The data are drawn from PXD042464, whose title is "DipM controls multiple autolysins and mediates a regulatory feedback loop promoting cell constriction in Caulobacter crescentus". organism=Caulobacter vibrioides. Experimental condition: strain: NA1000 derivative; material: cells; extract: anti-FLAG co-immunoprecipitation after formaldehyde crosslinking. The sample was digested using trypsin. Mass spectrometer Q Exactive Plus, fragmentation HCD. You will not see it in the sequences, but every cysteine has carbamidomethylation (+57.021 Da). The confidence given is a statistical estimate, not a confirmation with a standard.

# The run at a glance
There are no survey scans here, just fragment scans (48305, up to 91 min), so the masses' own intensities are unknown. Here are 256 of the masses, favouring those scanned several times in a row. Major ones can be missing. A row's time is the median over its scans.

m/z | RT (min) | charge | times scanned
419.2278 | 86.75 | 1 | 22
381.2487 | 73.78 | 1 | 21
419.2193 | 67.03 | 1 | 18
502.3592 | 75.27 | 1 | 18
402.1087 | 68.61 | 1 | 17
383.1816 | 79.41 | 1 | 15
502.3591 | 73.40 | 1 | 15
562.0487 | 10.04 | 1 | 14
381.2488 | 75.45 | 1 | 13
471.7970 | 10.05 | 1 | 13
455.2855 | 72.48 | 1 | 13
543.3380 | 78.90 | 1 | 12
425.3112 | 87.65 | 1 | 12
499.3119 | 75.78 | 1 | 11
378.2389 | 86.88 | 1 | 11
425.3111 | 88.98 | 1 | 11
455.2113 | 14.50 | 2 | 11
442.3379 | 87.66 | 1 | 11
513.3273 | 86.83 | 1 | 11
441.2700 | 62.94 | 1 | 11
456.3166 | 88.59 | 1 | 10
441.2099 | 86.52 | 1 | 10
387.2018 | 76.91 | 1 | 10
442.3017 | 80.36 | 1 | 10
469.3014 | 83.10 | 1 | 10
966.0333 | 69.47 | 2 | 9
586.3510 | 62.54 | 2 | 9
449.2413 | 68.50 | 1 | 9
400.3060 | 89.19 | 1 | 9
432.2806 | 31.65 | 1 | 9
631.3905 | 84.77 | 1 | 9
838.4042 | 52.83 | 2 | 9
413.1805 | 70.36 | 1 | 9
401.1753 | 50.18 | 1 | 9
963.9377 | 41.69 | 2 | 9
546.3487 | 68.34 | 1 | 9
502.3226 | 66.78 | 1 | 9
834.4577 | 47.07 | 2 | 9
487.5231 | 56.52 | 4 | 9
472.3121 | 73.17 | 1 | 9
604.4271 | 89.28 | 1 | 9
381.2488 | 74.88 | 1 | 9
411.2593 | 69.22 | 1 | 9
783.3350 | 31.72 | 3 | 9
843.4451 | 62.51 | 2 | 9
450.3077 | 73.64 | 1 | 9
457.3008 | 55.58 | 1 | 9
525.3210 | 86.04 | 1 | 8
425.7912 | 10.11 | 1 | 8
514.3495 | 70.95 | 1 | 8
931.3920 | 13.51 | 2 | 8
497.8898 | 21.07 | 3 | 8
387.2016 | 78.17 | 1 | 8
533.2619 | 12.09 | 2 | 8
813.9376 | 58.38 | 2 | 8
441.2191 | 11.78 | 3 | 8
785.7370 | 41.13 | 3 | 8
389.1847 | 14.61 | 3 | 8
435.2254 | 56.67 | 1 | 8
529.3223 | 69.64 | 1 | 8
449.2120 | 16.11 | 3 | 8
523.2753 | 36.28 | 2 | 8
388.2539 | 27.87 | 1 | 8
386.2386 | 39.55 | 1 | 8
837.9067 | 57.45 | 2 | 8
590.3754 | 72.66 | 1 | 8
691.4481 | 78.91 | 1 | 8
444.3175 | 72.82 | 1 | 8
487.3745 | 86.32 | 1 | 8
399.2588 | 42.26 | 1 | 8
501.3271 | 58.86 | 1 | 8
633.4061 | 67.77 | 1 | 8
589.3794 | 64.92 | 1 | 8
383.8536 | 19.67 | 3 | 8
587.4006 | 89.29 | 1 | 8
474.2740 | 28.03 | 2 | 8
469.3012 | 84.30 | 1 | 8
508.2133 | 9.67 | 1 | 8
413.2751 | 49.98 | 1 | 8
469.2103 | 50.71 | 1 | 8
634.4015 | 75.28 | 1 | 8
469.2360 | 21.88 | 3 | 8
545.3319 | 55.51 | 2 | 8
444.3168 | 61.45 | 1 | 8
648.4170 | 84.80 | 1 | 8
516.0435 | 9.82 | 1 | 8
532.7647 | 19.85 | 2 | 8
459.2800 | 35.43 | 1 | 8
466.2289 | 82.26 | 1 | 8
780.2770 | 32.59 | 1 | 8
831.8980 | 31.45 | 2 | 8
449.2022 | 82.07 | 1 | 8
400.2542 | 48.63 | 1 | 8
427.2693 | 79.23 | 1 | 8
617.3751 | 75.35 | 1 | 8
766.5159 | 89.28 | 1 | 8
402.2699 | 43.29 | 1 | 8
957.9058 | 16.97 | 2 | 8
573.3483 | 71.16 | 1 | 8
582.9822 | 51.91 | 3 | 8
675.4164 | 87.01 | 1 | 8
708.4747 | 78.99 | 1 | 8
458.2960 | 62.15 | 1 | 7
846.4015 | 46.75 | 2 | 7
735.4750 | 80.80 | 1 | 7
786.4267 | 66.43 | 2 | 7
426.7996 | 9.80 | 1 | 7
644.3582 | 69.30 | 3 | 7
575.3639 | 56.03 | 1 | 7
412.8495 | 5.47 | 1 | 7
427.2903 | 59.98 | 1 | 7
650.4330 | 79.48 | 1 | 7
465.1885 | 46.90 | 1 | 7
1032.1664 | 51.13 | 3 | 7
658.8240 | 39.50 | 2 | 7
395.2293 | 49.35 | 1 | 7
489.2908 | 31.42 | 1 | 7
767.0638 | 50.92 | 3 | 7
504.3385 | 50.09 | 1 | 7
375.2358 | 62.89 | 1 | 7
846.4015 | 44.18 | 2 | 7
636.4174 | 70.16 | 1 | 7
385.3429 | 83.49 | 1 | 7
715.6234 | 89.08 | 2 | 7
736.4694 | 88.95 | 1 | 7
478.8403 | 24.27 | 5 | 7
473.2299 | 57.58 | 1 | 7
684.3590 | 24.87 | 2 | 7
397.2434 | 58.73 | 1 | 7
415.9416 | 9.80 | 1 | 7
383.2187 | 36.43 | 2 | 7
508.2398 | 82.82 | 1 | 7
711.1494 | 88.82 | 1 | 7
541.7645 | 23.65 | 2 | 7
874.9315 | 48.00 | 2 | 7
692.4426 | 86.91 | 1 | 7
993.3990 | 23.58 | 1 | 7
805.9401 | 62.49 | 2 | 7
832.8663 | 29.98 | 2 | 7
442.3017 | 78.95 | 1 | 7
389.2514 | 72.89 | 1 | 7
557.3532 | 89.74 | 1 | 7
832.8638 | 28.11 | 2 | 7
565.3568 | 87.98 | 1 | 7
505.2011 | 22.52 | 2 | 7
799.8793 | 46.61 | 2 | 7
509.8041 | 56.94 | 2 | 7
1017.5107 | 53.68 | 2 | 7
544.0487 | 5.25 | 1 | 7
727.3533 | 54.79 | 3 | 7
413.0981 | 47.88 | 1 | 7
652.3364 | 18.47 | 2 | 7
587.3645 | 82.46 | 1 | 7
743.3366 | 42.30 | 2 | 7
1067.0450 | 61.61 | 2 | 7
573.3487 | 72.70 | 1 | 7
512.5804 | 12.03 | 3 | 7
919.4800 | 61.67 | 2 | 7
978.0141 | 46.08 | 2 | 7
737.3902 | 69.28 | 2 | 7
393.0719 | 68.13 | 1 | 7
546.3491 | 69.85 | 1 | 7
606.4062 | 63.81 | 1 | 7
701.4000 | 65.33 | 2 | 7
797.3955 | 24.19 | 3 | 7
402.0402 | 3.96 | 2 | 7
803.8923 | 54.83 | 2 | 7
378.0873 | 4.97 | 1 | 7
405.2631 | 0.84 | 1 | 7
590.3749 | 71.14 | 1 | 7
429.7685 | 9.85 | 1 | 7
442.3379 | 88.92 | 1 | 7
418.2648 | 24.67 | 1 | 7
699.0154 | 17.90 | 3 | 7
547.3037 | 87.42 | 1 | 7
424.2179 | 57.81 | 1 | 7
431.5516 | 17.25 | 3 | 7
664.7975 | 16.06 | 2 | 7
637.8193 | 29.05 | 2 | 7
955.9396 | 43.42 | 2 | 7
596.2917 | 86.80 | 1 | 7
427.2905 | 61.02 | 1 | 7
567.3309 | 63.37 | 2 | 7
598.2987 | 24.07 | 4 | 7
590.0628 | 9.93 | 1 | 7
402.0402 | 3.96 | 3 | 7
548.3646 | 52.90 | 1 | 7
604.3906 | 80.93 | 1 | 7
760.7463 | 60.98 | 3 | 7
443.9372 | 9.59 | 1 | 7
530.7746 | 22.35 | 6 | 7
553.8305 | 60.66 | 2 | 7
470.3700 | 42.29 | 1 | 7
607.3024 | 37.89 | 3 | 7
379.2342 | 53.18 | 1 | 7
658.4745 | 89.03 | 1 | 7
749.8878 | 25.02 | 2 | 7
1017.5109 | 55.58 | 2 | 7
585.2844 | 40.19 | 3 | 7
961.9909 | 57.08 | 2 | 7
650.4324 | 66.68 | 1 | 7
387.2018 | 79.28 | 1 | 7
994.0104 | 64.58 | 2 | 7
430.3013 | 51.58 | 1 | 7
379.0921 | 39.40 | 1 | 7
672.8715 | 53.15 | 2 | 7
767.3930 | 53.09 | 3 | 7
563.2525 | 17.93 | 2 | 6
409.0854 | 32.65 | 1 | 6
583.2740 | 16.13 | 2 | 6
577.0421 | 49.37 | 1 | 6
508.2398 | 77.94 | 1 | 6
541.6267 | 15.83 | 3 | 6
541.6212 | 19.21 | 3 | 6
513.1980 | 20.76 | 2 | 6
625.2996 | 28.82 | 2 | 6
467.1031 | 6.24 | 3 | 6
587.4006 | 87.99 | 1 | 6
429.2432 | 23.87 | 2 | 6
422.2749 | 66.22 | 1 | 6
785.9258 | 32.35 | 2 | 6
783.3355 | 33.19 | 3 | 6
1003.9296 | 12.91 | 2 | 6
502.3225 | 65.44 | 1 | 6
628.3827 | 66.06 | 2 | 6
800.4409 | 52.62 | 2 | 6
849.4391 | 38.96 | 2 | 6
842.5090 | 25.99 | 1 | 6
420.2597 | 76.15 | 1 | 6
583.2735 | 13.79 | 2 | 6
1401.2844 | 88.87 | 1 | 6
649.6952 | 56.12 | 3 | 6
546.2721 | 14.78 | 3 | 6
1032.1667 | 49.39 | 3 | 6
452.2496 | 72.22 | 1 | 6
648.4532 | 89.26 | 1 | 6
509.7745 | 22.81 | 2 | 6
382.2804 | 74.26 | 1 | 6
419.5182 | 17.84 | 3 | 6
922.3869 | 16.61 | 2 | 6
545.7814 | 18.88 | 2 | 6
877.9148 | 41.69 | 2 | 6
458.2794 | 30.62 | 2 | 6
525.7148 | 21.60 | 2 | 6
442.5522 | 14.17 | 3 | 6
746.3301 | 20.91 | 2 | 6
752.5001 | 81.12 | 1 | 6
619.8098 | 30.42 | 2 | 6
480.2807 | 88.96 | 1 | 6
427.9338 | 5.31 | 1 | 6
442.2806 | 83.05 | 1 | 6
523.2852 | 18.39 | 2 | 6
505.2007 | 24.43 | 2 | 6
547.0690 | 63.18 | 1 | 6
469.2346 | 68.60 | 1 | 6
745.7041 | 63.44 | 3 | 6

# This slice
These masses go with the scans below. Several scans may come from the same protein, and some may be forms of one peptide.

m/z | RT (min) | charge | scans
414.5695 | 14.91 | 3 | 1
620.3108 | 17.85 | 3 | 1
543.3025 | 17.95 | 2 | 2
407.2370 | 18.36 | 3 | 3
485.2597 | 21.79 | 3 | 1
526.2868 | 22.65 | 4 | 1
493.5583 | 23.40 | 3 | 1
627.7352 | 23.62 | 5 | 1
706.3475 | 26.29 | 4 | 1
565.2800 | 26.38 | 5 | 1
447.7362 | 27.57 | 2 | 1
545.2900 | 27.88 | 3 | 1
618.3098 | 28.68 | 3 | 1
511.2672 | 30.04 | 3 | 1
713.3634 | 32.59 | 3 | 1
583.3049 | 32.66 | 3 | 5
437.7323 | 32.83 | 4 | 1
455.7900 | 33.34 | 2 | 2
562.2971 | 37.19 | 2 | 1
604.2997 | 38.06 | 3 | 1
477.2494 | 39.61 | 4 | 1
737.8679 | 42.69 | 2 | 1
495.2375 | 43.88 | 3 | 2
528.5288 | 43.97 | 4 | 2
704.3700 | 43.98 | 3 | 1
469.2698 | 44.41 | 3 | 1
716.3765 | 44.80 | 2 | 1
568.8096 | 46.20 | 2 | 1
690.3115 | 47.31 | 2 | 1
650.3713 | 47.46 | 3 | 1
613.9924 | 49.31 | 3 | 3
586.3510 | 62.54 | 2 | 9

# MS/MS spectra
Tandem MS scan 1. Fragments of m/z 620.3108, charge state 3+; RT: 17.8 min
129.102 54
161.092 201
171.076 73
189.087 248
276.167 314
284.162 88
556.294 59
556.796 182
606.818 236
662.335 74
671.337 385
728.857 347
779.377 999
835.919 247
Annotated peaks: 161.092 is a2 | 171.076 is b2-H2O | 189.087 is b2 | 276.167 is y2 | 284.162 is b3-H2O | 556.294 is y10^2 | 606.818 is y11^2 | 662.335 is y12-H2O^2 | 671.337 is y12^2 | 728.857 is y13^2 | 779.377 is y14^2 | 835.919 is y15^2
Hits:
#1 TSITDETPTARPSPETR (0.90)

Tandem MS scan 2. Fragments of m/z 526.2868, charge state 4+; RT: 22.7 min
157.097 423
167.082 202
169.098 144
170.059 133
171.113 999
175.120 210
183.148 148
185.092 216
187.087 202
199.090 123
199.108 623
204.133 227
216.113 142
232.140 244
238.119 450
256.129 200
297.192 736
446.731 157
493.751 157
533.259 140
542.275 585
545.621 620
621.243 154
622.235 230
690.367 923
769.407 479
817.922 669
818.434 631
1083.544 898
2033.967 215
Annotated peaks: 157.097 is b2 | 167.082 is internal PS-H2O | 169.098 is internal AP | 171.113 is internal PT-CO | 185.092 is internal PS | 199.108 is internal PT | 204.133 is y2 | 238.119 is internal PSA-H2O | 256.129 is internal PSA | 297.192 is internal PAK | 493.751 is y10^2 | 542.275 is y11^2 | 545.621 is y17^3 | 690.367 is y14^2 | 769.407 is y16^2 | 817.922 is y17^2 | 1083.544 is y11
Hits:
#1 GVIPTPSAPAKPPEAQGGKDGK (0.90)

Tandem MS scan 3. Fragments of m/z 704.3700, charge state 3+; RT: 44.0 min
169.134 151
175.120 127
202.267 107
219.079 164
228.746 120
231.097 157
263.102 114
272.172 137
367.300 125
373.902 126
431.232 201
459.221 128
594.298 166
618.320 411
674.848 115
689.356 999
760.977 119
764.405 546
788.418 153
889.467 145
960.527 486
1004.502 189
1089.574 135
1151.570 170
Annotated peaks: 175.120 is y1 | 263.102 is internal FD | 431.232 is b9^2 | 459.221 is internal PVFD | 594.298 is b6 | 618.320 is y5 | 689.356 is y6 | 764.405 is b8 | 788.418 is y7 | 889.467 is y8 | 960.527 is b10 | 1004.502 is y9 | 1089.574 is b11-H2O | 1151.570 is y10
Hits:
#1 GGQTHIGLPVFDTVAEAKDR (0.99)

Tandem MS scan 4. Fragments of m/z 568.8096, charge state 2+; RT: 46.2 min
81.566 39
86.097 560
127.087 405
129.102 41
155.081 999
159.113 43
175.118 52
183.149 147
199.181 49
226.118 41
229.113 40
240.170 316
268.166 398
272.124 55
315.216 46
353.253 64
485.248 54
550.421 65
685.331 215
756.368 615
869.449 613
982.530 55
Annotated peaks: 86.097 is immonium L/I | 127.087 is a2 | 155.081 is b2 | 175.118 is y1 | 240.170 is a3 | 268.166 is b3 | 272.124 is internal AAE | 485.248 is y3 | 685.331 is y5 | 756.368 is y6 | 869.449 is y7 | 982.530 is y8
Hits:
#1 GPIIAAEYFR (0.99)

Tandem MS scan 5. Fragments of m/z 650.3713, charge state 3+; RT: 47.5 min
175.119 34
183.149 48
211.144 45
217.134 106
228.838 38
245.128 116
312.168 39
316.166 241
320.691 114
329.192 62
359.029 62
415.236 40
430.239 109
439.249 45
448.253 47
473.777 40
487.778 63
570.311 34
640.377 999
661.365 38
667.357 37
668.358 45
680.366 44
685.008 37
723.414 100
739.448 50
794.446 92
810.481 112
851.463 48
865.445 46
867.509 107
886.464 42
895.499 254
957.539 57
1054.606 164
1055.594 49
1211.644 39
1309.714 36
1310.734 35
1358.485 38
Annotated peaks: 175.119 is y1 | 183.149 is internal PI-CO | 211.144 is internal PI | 217.134 is internal PF-CO | 245.128 is internal PF | 312.168 is y3-NH3 | 316.166 is internal PFA | 320.691 is y6^2 | 329.192 is y3 | 415.236 is internal PFAV | 430.239 is y4 | 439.249 is b9-H2O^2 | 448.253 is b9^2 | 487.778 is b10-H2O^2 | 570.311 is b11^2 | 640.377 is y6 | 723.414 is b7 | 739.448 is y7 | 794.446 is b8 | 810.481 is y8 | 895.499 is b9 | 957.539 is y9 | 1054.606 is y10 | 1309.714 is b13
Hits:
#1 ARPVVAEATPFAVPITPGR (0.99)

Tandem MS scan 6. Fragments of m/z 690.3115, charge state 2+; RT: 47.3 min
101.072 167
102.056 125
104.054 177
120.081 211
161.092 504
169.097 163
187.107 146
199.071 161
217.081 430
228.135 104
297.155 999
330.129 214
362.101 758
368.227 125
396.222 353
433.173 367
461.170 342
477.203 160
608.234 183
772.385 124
Annotated peaks: 101.072 is immonium Q | 102.056 is immonium E | 104.054 is immonium M | 120.081 is immonium F | 161.092 is y2 | 297.155 is internal PAQ | 330.129 is internal DDV | 362.101 is b3 | 396.222 is internal PAQV | 433.173 is a4 | 461.170 is b4 | 608.234 is b5 | 772.385 is y8
Hits:
#1 MDDVFPAQVSEAA (0.90)

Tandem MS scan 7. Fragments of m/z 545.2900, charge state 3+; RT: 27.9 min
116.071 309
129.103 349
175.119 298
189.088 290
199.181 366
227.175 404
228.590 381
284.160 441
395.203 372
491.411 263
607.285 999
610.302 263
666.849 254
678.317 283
Annotated peaks: 175.119 is y1 | 189.088 is b2 | 199.181 is internal LI-CO | 227.175 is internal LI | 284.160 is b3-H2O | 395.203 is y3 | 607.285 is y5 | 610.302 is y11^2 | 666.849 is y12^2 | 678.317 is y6
Hits:
#1 STLILANDKAPN(deam)GYR (0.98)

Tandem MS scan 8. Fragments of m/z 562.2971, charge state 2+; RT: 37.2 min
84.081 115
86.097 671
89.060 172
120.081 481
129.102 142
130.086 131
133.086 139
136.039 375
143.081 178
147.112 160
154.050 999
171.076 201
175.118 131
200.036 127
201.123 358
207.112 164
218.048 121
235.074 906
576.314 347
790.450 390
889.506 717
Annotated peaks: none made
Hits: no confident match

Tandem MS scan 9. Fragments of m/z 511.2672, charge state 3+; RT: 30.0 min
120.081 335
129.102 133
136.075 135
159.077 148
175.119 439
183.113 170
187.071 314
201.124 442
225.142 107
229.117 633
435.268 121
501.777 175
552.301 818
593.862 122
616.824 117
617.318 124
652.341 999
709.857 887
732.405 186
Annotated peaks: 120.081 is immonium F | 159.077 is internal TG | 175.119 is y1 | 187.071 is internal DA | 201.124 is a2 | 229.117 is b2 | 435.268 is y3 | 501.777 is y9^2 | 552.301 is y10^2 | 616.824 is y11^2 | 652.341 is y12^2 | 709.857 is y13^2 | 732.405 is y6
Hits:
#1 LDAETGGRPAELFR (0.99)

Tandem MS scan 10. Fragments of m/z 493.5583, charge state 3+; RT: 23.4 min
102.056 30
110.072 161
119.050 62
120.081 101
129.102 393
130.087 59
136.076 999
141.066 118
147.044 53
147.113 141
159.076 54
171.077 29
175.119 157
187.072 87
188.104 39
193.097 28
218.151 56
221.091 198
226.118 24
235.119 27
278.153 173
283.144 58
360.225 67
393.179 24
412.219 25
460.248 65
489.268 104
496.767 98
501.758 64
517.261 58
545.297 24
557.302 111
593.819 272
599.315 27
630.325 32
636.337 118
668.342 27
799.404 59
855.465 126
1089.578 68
Annotated peaks: 110.072 is immonium H | 120.081 is immonium F | 129.102 is y1-H2O | 130.087 is y1-NH3 | 147.113 is y1 | 188.104 is a2 | 278.153 is y2 | 393.179 is y3 | 517.261 is y8^2 | 668.342 is y5
Hits:
#1 NTDDHDLFKDMK (0.90)
Further peaks fit a co-eluting peptide: YGAPPHGGLAPGIDR (3+, m/z 493.25): 175.119 is y1 | 221.091 is b2 | 460.248 is y4 | 557.302 is y5 | 855.465 is y9 | 1089.578 is y11

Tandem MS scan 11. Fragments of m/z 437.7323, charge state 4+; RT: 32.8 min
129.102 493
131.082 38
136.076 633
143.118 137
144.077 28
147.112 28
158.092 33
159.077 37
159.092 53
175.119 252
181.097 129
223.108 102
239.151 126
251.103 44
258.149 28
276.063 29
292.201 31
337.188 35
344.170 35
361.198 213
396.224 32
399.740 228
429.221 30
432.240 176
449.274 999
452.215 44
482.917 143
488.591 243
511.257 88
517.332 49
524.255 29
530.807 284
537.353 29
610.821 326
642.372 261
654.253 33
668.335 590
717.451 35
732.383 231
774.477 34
Annotated peaks: 136.076 is immonium Y | 144.077 is a2 | 158.092 is y1-NH3 | 159.092 is immonium W | 175.119 is y1 | 276.063 is internal DC | 344.170 is y2-NH3 | 361.198 is y2 | 396.224 is b4-NH3 | 399.740 is y6^2 | 432.240 is y3 | 449.274 is y7^2 | 488.591 is y11^3 | 511.257 is b5-NH3 | 530.807 is y8^2 | 610.821 is y9^2 | 642.372 is y5 | 668.335 is y10^2 | 732.383 is y11^2
Hits:
#1 NGLKDCYVRPIAWR (0.99)

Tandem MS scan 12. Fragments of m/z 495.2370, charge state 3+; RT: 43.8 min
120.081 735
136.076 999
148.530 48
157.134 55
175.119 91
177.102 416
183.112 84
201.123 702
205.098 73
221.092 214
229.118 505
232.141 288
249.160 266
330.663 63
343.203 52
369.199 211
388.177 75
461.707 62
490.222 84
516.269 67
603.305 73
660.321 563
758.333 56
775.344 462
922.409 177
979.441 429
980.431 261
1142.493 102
Annotated peaks: 120.081 is immonium F | 136.076 is immonium Y | 175.119 is y1 | 177.102 is internal GF-CO | 201.123 is a2 | 205.098 is internal GF | 221.092 is internal YG | 229.118 is b2 | 232.141 is y2 | 330.663 is y6^2 | 369.199 is y3 | 388.177 is y7^2 | 461.707 is y8^2 | 490.222 is y9^2 | 516.269 is y4 | 603.305 is y5 | 660.321 is y6 | 758.333 is y7-NH3 | 775.344 is y7 | 922.409 is y8 | 979.441 is y9 | 1142.493 is y10
Hits:
#1 IDIYGFDGSFHGR (0.99)

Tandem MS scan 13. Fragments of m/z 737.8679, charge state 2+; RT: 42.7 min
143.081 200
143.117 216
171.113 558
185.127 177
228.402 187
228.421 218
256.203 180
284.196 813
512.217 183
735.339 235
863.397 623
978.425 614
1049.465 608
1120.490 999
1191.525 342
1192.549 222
Annotated peaks: 143.081 is internal AA | 143.117 is a2 | 171.113 is b2 | 185.127 is internal LA | 256.203 is a3 | 284.196 is b3 | 735.339 is y6 | 863.397 is y7 | 978.425 is y8 | 1049.465 is y9 | 1120.490 is y10 | 1191.525 is y11
Hits:
#1 GLLAAADQAESWSR (0.99)

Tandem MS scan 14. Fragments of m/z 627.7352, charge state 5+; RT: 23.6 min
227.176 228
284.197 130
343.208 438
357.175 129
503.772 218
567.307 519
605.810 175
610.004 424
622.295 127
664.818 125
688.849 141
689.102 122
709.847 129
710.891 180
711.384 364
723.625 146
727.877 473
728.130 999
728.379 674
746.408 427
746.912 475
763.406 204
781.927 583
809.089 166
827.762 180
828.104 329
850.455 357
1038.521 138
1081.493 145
Annotated peaks: 227.176 is b2 | 284.197 is b3 | 357.175 is internal GVEA | 567.307 is y17^3 | 610.004 is y18^3 | 710.891 is y14^2 | 746.408 is y15^2 | 746.912 is y15^2 13C | 781.927 is y16^2 | 827.762 is y25^3 | 828.104 is y25^3 13C | 850.455 is y17^2
Hits:
#1 LIGVEAAGHGVSTDKHAASLTGGRPGVLHGNR (0.90)

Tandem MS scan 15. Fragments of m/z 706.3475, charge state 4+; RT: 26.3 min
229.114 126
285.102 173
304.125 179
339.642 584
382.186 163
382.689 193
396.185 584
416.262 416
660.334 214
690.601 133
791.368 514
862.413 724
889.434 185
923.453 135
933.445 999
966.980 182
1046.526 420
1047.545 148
Annotated peaks: 285.102 is b2 | 304.125 is b6^2 | 339.642 is b7^2 | 396.185 is b8^2 | 416.262 is y4 | 660.334 is y6 | 791.368 is b8 | 862.413 is y8 | 923.453 is y19^2 | 933.445 is y9 | 966.980 is y20^2 | 1046.526 is y10
Hits:
#1 HM(ox)GHAGAIVSGGKGGAEDKIAAMEDAGIR (0.90)

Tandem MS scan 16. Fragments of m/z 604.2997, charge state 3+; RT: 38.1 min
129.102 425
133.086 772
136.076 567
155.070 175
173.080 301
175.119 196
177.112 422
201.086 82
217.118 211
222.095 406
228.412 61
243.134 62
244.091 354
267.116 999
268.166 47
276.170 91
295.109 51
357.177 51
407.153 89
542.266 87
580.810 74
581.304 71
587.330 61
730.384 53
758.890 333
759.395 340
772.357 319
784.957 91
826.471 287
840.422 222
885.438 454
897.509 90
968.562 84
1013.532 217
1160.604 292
Annotated peaks: 136.076 is immonium Y | 175.119 is y1 | 243.134 is internal EI | 244.091 is internal GGE | 267.116 is a2 | 276.170 is internal FK | 295.109 is b2 | 357.177 is internal GGEI | 407.153 is internal YGGE | 542.266 is y4 | 580.810 is y9^2 | 730.384 is y12^2 | 758.890 is y13^2 | 759.395 is y13^2 13C | 772.357 is y6 | 840.422 is y14^2 | 885.438 is y7 | 1013.532 is y8 | 1160.604 is y9
Hits:
#1 MYGGEIFKLTEHTER (0.99)

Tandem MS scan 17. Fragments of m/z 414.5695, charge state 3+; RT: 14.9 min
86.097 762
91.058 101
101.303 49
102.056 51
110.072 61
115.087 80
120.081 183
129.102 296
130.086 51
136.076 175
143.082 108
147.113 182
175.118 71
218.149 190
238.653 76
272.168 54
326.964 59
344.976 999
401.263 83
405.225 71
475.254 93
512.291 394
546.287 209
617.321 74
Annotated peaks: 86.097 is immonium L/I | 115.087 is internal AA-CO | 120.081 is b2-NH3^2 | 129.102 is y1-H2O | 130.086 is y1-NH3 | 143.082 is internal AA | 147.113 is y1 | 218.149 is y2 | 475.254 is y5 | 512.291 is b5 | 546.287 is y6 | 617.321 is y7
Hits:
#1 RVAGQLAAAADAK (0.99)

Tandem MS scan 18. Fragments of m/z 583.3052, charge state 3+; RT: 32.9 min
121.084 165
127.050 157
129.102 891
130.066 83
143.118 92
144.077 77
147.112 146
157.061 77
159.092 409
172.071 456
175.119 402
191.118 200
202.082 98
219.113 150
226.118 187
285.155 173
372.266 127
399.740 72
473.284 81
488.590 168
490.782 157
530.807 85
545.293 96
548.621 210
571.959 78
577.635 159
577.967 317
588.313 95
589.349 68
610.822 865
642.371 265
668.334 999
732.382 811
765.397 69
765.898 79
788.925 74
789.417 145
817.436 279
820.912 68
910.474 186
Same neutral mass as scan 11, in a different charge state and at about the same time. Shared peaks include that scan's y1, y5, y6^2, y8^2, y9^2, y10^2, y11^2 and y11^3.
Annotated peaks: 144.077 is a2 | 159.092 is immonium W | 172.071 is b2 | 175.119 is y1 | 285.155 is b3 | 399.740 is y6^2 | 488.590 is y11^3 | 530.807 is y8^2 | 545.293 is y13^3 | 577.635 is p-NH3^3 | 577.967 is p-NH3^3 13C | 610.822 is y9^2 | 642.371 is y5 | 668.334 is y10^2 | 732.382 is y11^2 | 788.925 is y12^2 | 817.436 is y13^2
Hits:
#1 NGLKDCYVRPIAWR (0.99)

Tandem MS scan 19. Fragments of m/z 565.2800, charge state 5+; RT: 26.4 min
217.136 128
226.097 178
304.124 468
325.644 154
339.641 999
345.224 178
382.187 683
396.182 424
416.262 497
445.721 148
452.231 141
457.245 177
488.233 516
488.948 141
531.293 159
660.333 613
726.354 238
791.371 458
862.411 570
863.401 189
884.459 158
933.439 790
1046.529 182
Same neutral mass as scan 15, at another charge and at about the same time. Recurring here: scan 15's b7^2, b8, b8^2, y4, y6, y8, y9 and y10.
Annotated peaks: 304.124 is b6^2 | 339.641 is b7^2 | 345.224 is y3 | 396.182 is b8^2 | 416.262 is y4 | 445.721 is b9^2 | 531.293 is y5 | 660.333 is y6 | 791.371 is b8 | 862.411 is y8 | 933.439 is y9 | 1046.529 is y10
Hits:
#1 HM(ox)GHAGAIVSGGKGGAEDKIAAMEDAGIR (0.90)

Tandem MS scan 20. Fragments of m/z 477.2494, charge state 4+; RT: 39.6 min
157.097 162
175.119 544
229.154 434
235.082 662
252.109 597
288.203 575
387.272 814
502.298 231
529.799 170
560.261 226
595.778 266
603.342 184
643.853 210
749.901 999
Annotated peaks: 157.097 is b2 | 175.119 is y1 | 252.109 is internal NH | 288.203 is y2 | 387.272 is y3 | 502.298 is y4 | 529.799 is y9^2 | 560.261 is b10^2 | 595.778 is b11^2 | 603.342 is y5 | 643.853 is y11^2 | 749.901 is y13^2
Hits:
#1 GVNHPDLDRDALTDVLR (0.99)

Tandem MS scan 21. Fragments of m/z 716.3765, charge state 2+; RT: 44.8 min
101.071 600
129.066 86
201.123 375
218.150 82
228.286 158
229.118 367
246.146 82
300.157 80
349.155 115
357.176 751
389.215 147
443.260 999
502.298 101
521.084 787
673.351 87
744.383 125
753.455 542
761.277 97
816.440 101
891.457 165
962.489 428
Annotated peaks: 101.071 is immonium Q | 129.066 is internal GA | 201.123 is a2 | 218.150 is y2 | 229.118 is b2 | 357.176 is b3 | 443.260 is y5 | 673.351 is y7 | 744.383 is y8 | 891.457 is y9 | 962.489 is y10
Hits:
#1 DLQIAFATEPGAAK (0.99)

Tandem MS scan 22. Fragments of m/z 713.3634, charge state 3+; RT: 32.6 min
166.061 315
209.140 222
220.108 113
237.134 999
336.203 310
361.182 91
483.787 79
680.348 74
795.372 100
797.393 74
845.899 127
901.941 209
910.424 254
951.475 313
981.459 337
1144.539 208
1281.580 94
Annotated peaks: 209.140 is a2 | 237.134 is b2 | 336.203 is b3 | 361.182 is y3 | 901.941 is y16^2 | 910.424 is y8 | 951.475 is y17^2 | 981.459 is y9 | 1281.580 is y11
Hits:
#1 VHVLTHGLHYASSVFEGER (0.90)

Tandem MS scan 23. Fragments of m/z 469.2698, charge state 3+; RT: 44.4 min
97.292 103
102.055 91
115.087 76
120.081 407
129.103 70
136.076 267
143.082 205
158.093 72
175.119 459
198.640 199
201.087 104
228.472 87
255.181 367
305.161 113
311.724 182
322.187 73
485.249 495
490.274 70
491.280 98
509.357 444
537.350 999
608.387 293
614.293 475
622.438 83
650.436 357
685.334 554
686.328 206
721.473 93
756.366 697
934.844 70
Relative to scan 4, this peptide measures about 269.18 Da heavier. Shared peaks include scan 4's y1, y3, y5 and y6. Shifted by that mass: scan 4's b3 to 537.350 (b5 here).
Annotated peaks: 102.055 is immonium E | 115.087 is internal AA-CO | 120.081 is immonium F | 136.076 is immonium Y | 143.082 is internal AA | 158.093 is y1-NH3 | 175.119 is y1 | 201.087 is internal AE | 305.161 is y2-NH3 | 322.187 is y2 | 485.249 is y3 | 509.357 is a5 | 537.350 is b5 | 614.293 is y4 | 622.438 is a6 | 650.436 is b6 | 685.334 is y5 | 721.473 is b7 | 756.366 is y6
Hits:
#1 IRGPIIAAEYFR (0.99)

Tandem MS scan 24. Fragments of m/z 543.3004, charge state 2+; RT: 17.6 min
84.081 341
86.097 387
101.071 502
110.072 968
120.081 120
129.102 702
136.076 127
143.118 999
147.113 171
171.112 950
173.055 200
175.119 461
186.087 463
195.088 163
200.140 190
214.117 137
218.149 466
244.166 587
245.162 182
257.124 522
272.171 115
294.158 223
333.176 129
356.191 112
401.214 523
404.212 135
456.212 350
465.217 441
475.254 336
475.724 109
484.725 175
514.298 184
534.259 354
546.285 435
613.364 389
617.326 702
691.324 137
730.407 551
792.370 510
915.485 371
Compared with scan 17, this peptide measures about 156.10 Da lighter. Recurring here: that scan's y1, y2, y5, y6 and y7. Shifted by that mass: scan 17's b5 to 356.191 (b4 here).
Annotated peaks: 84.081 is immonium K-NH3 | 86.097 is immonium L/I | 101.071 is immonium Q | 129.102 is y1-H2O | 143.118 is a2 | 147.113 is y1 | 171.112 is b2 | 200.140 is a3 | 214.117 is internal AAA | 218.149 is y2 | 257.124 is internal AGQ | 333.176 is y3 | 356.191 is b4 | 404.212 is y4 | 475.254 is y5 | 546.285 is y6 | 617.326 is y7 | 730.407 is y8 | 915.485 is y10
Hits:
#1 VAGQLAAAADAK (0.99)

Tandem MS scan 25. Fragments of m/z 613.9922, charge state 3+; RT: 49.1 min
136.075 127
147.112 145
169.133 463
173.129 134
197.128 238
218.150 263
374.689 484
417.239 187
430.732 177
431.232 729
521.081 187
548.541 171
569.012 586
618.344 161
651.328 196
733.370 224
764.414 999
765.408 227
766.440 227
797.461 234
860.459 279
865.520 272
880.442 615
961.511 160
Against scan 3, the neutral mass is about 271.13 Da lighter. Recurring here: scan 3's b8 and b9^2. Moved by the same mass: scan 3's y8 to 618.344 (y6 here), y9 to 733.370 (y7 here), y10 to 880.442 (y8 here).
Annotated peaks: 147.112 is y1 | 169.133 is internal PV-CO | 197.128 is internal PV | 218.150 is y2 | 431.232 is b9^2 | 618.344 is y6 | 651.328 is b7 | 733.370 is y7 | 764.414 is b8 | 880.442 is y8 | 961.511 is y9-H2O
Hits:
#1 GGQTHIGLPVFDTVAEAK (0.90)

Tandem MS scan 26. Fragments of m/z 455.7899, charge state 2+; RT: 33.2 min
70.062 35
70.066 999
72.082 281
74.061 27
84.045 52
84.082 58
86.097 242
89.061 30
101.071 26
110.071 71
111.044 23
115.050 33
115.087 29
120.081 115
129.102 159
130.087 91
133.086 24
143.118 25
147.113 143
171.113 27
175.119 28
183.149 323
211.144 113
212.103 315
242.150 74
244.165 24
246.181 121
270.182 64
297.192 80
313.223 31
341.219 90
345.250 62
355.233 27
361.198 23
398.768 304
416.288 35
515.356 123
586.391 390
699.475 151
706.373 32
Annotated peaks: 70.066 is immonium P | 72.082 is immonium V | 84.082 is immonium K-NH3 | 86.097 is immonium L/I | 115.050 is b2 | 129.102 is y1-H2O | 130.087 is y1-NH3 | 143.118 is internal AV-CO | 147.113 is y1 | 171.113 is internal AV | 183.149 is internal PL-CO | 211.144 is internal PL | 212.103 is b3 | 242.150 is internal AVA | 246.181 is y2 | 270.182 is internal VAV | 341.219 is internal AVAV | 345.250 is y3 | 355.233 is internal LAVA | 398.768 is y8^2 | 416.288 is y4 | 515.356 is y5 | 586.391 is y6 | 699.475 is y7
Hits:
#1 GGPLAVAVVK (0.99)

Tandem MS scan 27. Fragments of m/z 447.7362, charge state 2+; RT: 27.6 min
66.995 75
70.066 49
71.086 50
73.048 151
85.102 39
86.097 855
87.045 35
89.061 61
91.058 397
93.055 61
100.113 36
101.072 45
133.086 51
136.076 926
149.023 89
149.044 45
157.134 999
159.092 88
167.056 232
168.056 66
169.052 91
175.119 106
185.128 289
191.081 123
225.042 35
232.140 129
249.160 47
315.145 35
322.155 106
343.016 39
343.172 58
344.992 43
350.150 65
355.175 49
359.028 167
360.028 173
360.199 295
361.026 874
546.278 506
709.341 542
Annotated peaks: 86.097 is immonium L/I | 101.072 is immonium Q | 136.076 is immonium Y | 157.134 is a2 | 159.092 is immonium W | 175.119 is y1 | 185.128 is b2 | 232.140 is y2 | 315.145 is internal WQ | 322.155 is internal YW-CO | 343.172 is y3-NH3 | 350.150 is internal YW | 355.175 is y5^2 | 360.199 is y3 | 546.278 is y4 | 709.341 is y5
Hits:
#1 ALYWQGR at M+1 (0.85)

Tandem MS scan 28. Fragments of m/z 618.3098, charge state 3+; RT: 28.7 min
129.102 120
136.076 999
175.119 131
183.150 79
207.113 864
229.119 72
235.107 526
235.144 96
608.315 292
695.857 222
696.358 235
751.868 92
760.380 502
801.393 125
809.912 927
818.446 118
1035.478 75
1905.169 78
Annotated peaks: 136.076 is immonium Y | 175.119 is y1 | 207.113 is a2 | 229.119 is internal VE | 235.107 is b2 | 608.315 is y5 | 695.857 is y12^2 | 696.358 is y12^2 13C | 751.868 is y13-NH3^2 | 760.380 is y13^2 | 801.393 is y14-NH3^2 | 809.912 is y14^2 | 818.446 is y7 | 1035.478 is b9
Hits:
#1 AYVETDRAEPINVYGR (0.90)

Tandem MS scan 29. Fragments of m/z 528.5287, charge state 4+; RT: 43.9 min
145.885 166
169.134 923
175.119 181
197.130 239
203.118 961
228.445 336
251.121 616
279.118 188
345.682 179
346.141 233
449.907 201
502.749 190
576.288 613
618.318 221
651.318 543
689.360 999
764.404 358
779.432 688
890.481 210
Same neutral mass as scan 3, in a different charge state and at about the same time. The peaks in common include scan 3's b8, y1, y5 and y6.
Annotated peaks: 169.134 is internal PV-CO | 175.119 is y1 | 197.130 is internal PV | 449.907 is y12^3 | 502.749 is y9^2 | 576.288 is y10^2 | 618.318 is y5 | 651.318 is b7 | 689.360 is y6 | 764.404 is b8
Hits:
#1 GGQTHIGLPVFDTVAEAKDR (0.90)

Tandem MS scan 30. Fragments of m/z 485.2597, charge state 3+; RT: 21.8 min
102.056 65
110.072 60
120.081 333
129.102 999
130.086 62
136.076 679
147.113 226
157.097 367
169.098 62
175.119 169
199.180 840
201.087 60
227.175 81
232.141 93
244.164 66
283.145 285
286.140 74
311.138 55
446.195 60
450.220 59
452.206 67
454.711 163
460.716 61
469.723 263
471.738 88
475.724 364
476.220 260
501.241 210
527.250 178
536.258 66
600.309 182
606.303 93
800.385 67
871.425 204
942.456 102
Annotated peaks: 102.056 is immonium E | 110.072 is immonium H | 129.102 is y1-H2O | 130.086 is y1-NH3 | 147.113 is y1 | 199.180 is a2 | 227.175 is b2 | 286.140 is internal GVE | 450.220 is y4 | 471.738 is y10^2 | 527.250 is y11-H2O^2 | 536.258 is y11^2 | 606.303 is y6 | 800.385 is y8 | 871.425 is y9 | 942.456 is y10
Hits:
#1 LIGVEAAGHGVSTDK (0.99)

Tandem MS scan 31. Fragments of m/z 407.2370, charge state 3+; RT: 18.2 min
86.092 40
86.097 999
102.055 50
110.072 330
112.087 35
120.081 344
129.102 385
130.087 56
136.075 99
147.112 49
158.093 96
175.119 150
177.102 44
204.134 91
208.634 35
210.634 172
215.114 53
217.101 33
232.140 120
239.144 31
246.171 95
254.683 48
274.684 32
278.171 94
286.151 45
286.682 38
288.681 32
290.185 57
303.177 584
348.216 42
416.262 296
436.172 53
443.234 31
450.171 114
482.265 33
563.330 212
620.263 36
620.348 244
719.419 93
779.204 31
Annotated peaks: 86.097 is immonium L/I | 112.087 is immonium R-NH3 | 120.081 is immonium F | 129.102 is b2^2 | 158.093 is y1-NH3 | 175.119 is y1 | 208.634 is y4^2 | 215.114 is y2-NH3 | 232.140 is y2 | 286.151 is y3-NH3 | 303.177 is y3 | 416.262 is y4 | 563.330 is y5 | 620.348 is y6 | 719.419 is y7
Hits:
#1 KKPM(ox)VGFIAGR (0.99)

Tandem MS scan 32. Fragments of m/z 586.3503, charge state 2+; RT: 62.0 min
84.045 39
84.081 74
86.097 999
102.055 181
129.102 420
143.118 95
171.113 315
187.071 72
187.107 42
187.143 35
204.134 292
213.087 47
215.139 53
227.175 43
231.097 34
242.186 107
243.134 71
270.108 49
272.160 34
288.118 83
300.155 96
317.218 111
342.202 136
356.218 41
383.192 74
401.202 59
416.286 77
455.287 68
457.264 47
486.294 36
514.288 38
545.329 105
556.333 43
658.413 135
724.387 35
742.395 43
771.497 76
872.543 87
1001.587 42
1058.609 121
Annotated peaks: 84.045 is immonium E-H2O | 84.081 is immonium K-NH3 | 86.097 is immonium L/I | 102.055 is immonium E | 143.118 is a2 | 171.113 is b2 | 187.071 is internal GE | 187.107 is y2-NH3 | 187.143 is internal TL-CO | 204.134 is y2 | 213.087 is internal ET-H2O | 215.139 is internal TL | 227.175 is internal LL | 231.097 is internal ET | 242.186 is internal LK | 243.134 is internal LE | 270.108 is internal GET-H2O | 272.160 is a3 | 288.118 is internal GET | 300.155 is b3 | 317.218 is y3 | 342.202 is internal LEV | 356.218 is internal LLE | 383.192 is b4-H2O | 401.202 is b4 | 416.286 is y4 | 455.287 is internal LLEV | 457.264 is internal ETLL | 486.294 is a5 | 514.288 is b5 | 545.329 is y5 | 658.413 is y6 | 771.497 is y7 | 872.543 is y8 | 1001.587 is y9 | 1058.609 is y10
Hits:
#1 LGETLLEVLKG (0.99)

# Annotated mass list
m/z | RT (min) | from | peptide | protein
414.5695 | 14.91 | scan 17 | RVAGQLAAAADAK | zitP
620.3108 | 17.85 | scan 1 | TSITDETPTARPSPETR | tipR
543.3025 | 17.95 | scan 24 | VAGQLAAAADAK | zitP
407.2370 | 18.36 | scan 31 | KKPM(ox)VGFIAGR | sucD
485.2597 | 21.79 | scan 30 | LIGVEAAGHGVSTDK | trpB
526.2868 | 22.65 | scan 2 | GVIPTPSAPAKPPEAQGGKDGK | Exported protein (A0A0H3C6U0)
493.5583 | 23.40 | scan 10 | NTDDHDLFKDMK | Exported protein (A0A0H3C6U0)
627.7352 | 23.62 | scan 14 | LIGVEAAGHGVSTDKHAASLTGGRPGVLHGNR | trpB
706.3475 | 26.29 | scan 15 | HM(ox)GHAGAIVSGGKGGAEDKIAAMEDAGIR | sucD
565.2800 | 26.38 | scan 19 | HM(ox)GHAGAIVSGGKGGAEDKIAAMEDAGIR | sucD
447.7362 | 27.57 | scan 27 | ALYWQGR at M+1 | sdpA
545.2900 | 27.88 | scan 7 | STLILANDKAPN(deam)GYR | Exported protein (A0A0H3C6U0)
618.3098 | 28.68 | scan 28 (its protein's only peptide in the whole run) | AYVETDRAEPINVYGR | dTDP-4-dehydrorhamnose reductase (A0A0H3CFS1) (rests on one peptide)
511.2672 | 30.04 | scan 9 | LDAETGGRPAELFR | NrtR DNA-binding winged helix domain-containing protein (A0A0H3C851)
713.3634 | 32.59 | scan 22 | VHVLTHGLHYASSVFEGER | ilvE
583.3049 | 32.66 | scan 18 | NGLKDCYVRPIAWR | ilvE
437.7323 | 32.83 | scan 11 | NGLKDCYVRPIAWR | ilvE
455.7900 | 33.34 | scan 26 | GGPLAVAVVK | Exported protein (A0A0H3C6U0)
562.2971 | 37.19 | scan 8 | no label | -
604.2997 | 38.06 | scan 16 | MYGGEIFKLTEHTER | ilvE
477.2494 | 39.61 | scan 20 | GVNHPDLDRDALTDVLR | tipR
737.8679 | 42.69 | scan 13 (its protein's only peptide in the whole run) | GLLAAADQAESWSR | Cytochrome c-type biogenesis protein ccmI (A0A0H3CBP2) (rests on one peptide)
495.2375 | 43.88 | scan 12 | IDIYGFDGSFHGR | argD2
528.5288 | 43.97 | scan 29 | GGQTHIGLPVFDTVAEAKDR | sucD
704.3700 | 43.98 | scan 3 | GGQTHIGLPVFDTVAEAKDR | sucD
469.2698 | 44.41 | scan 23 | IRGPIIAAEYFR | 3-methylmercaptopropionyl-CoA ligase (A0A0H3C895)
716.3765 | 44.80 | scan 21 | DLQIAFATEPGAAK | zitP
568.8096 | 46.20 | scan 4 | GPIIAAEYFR | 3-methylmercaptopropionyl-CoA ligase (A0A0H3C895)
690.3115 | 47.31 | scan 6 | MDDVFPAQVSEAA | Chemotaxis protein cheW (A0A0H3C4M8)
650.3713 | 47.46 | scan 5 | ARPVVAEATPFAVPITPGR | 3-methylmercaptopropionyl-CoA ligase (A0A0H3C895)
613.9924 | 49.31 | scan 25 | GGQTHIGLPVFDTVAEAK | sucD
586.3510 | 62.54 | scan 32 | LGETLLEVLKG | sucD

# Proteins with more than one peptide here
- Scans 1 and 20: 2 peptides of Transcriptional regulator TipR (tipR, A0A0H3C6G9). These scans cover residues 5-21 and 180-196 of its 204 residues.
- Scans 2, 7, 10 and 26: 4 peptides of Exported protein (CCNA_01521, A0A0H3C6U0). These scans cover residues 103-124, 212-226, 237-246 and 251-262 of its 271 residues.
- Scans 3, 15, 19, 25, 29, 31 and 32: 5 peptides of Succinate--CoA ligase [ADP-forming] subunit alpha (sucD, A0A0H3C3C4). These scans cover residues 44-63, 231-241, 248-276 and 284-294 of its 294 residues.
- Scans 4, 5 and 23: 3 peptides of 3-methylmercaptopropionyl-CoA ligase (CCNA_00970, A0A0H3C895). These scans cover residues 398-409 and 717-735 of its 1006 residues.
- Scans 11, 16, 18 and 22: 3 peptides of Branched-chain-amino-acid aminotransferase (ilvE, A0A0H3CB77). These scans cover residues 27-60 and 90-103 of its 296 residues.
- Scans 14 and 30: 2 peptides of Tryptophan synthase beta chain (trpB, P12290). These scans cover residues 264-295 of its 406 residues.
- Scans 17, 21 and 24: 3 peptides of Zinc-finger pilus regulatory protein ZitP (zitP, A0A0H3CAB7). These scans cover residues 214-226 and 248-261 of its 319 residues.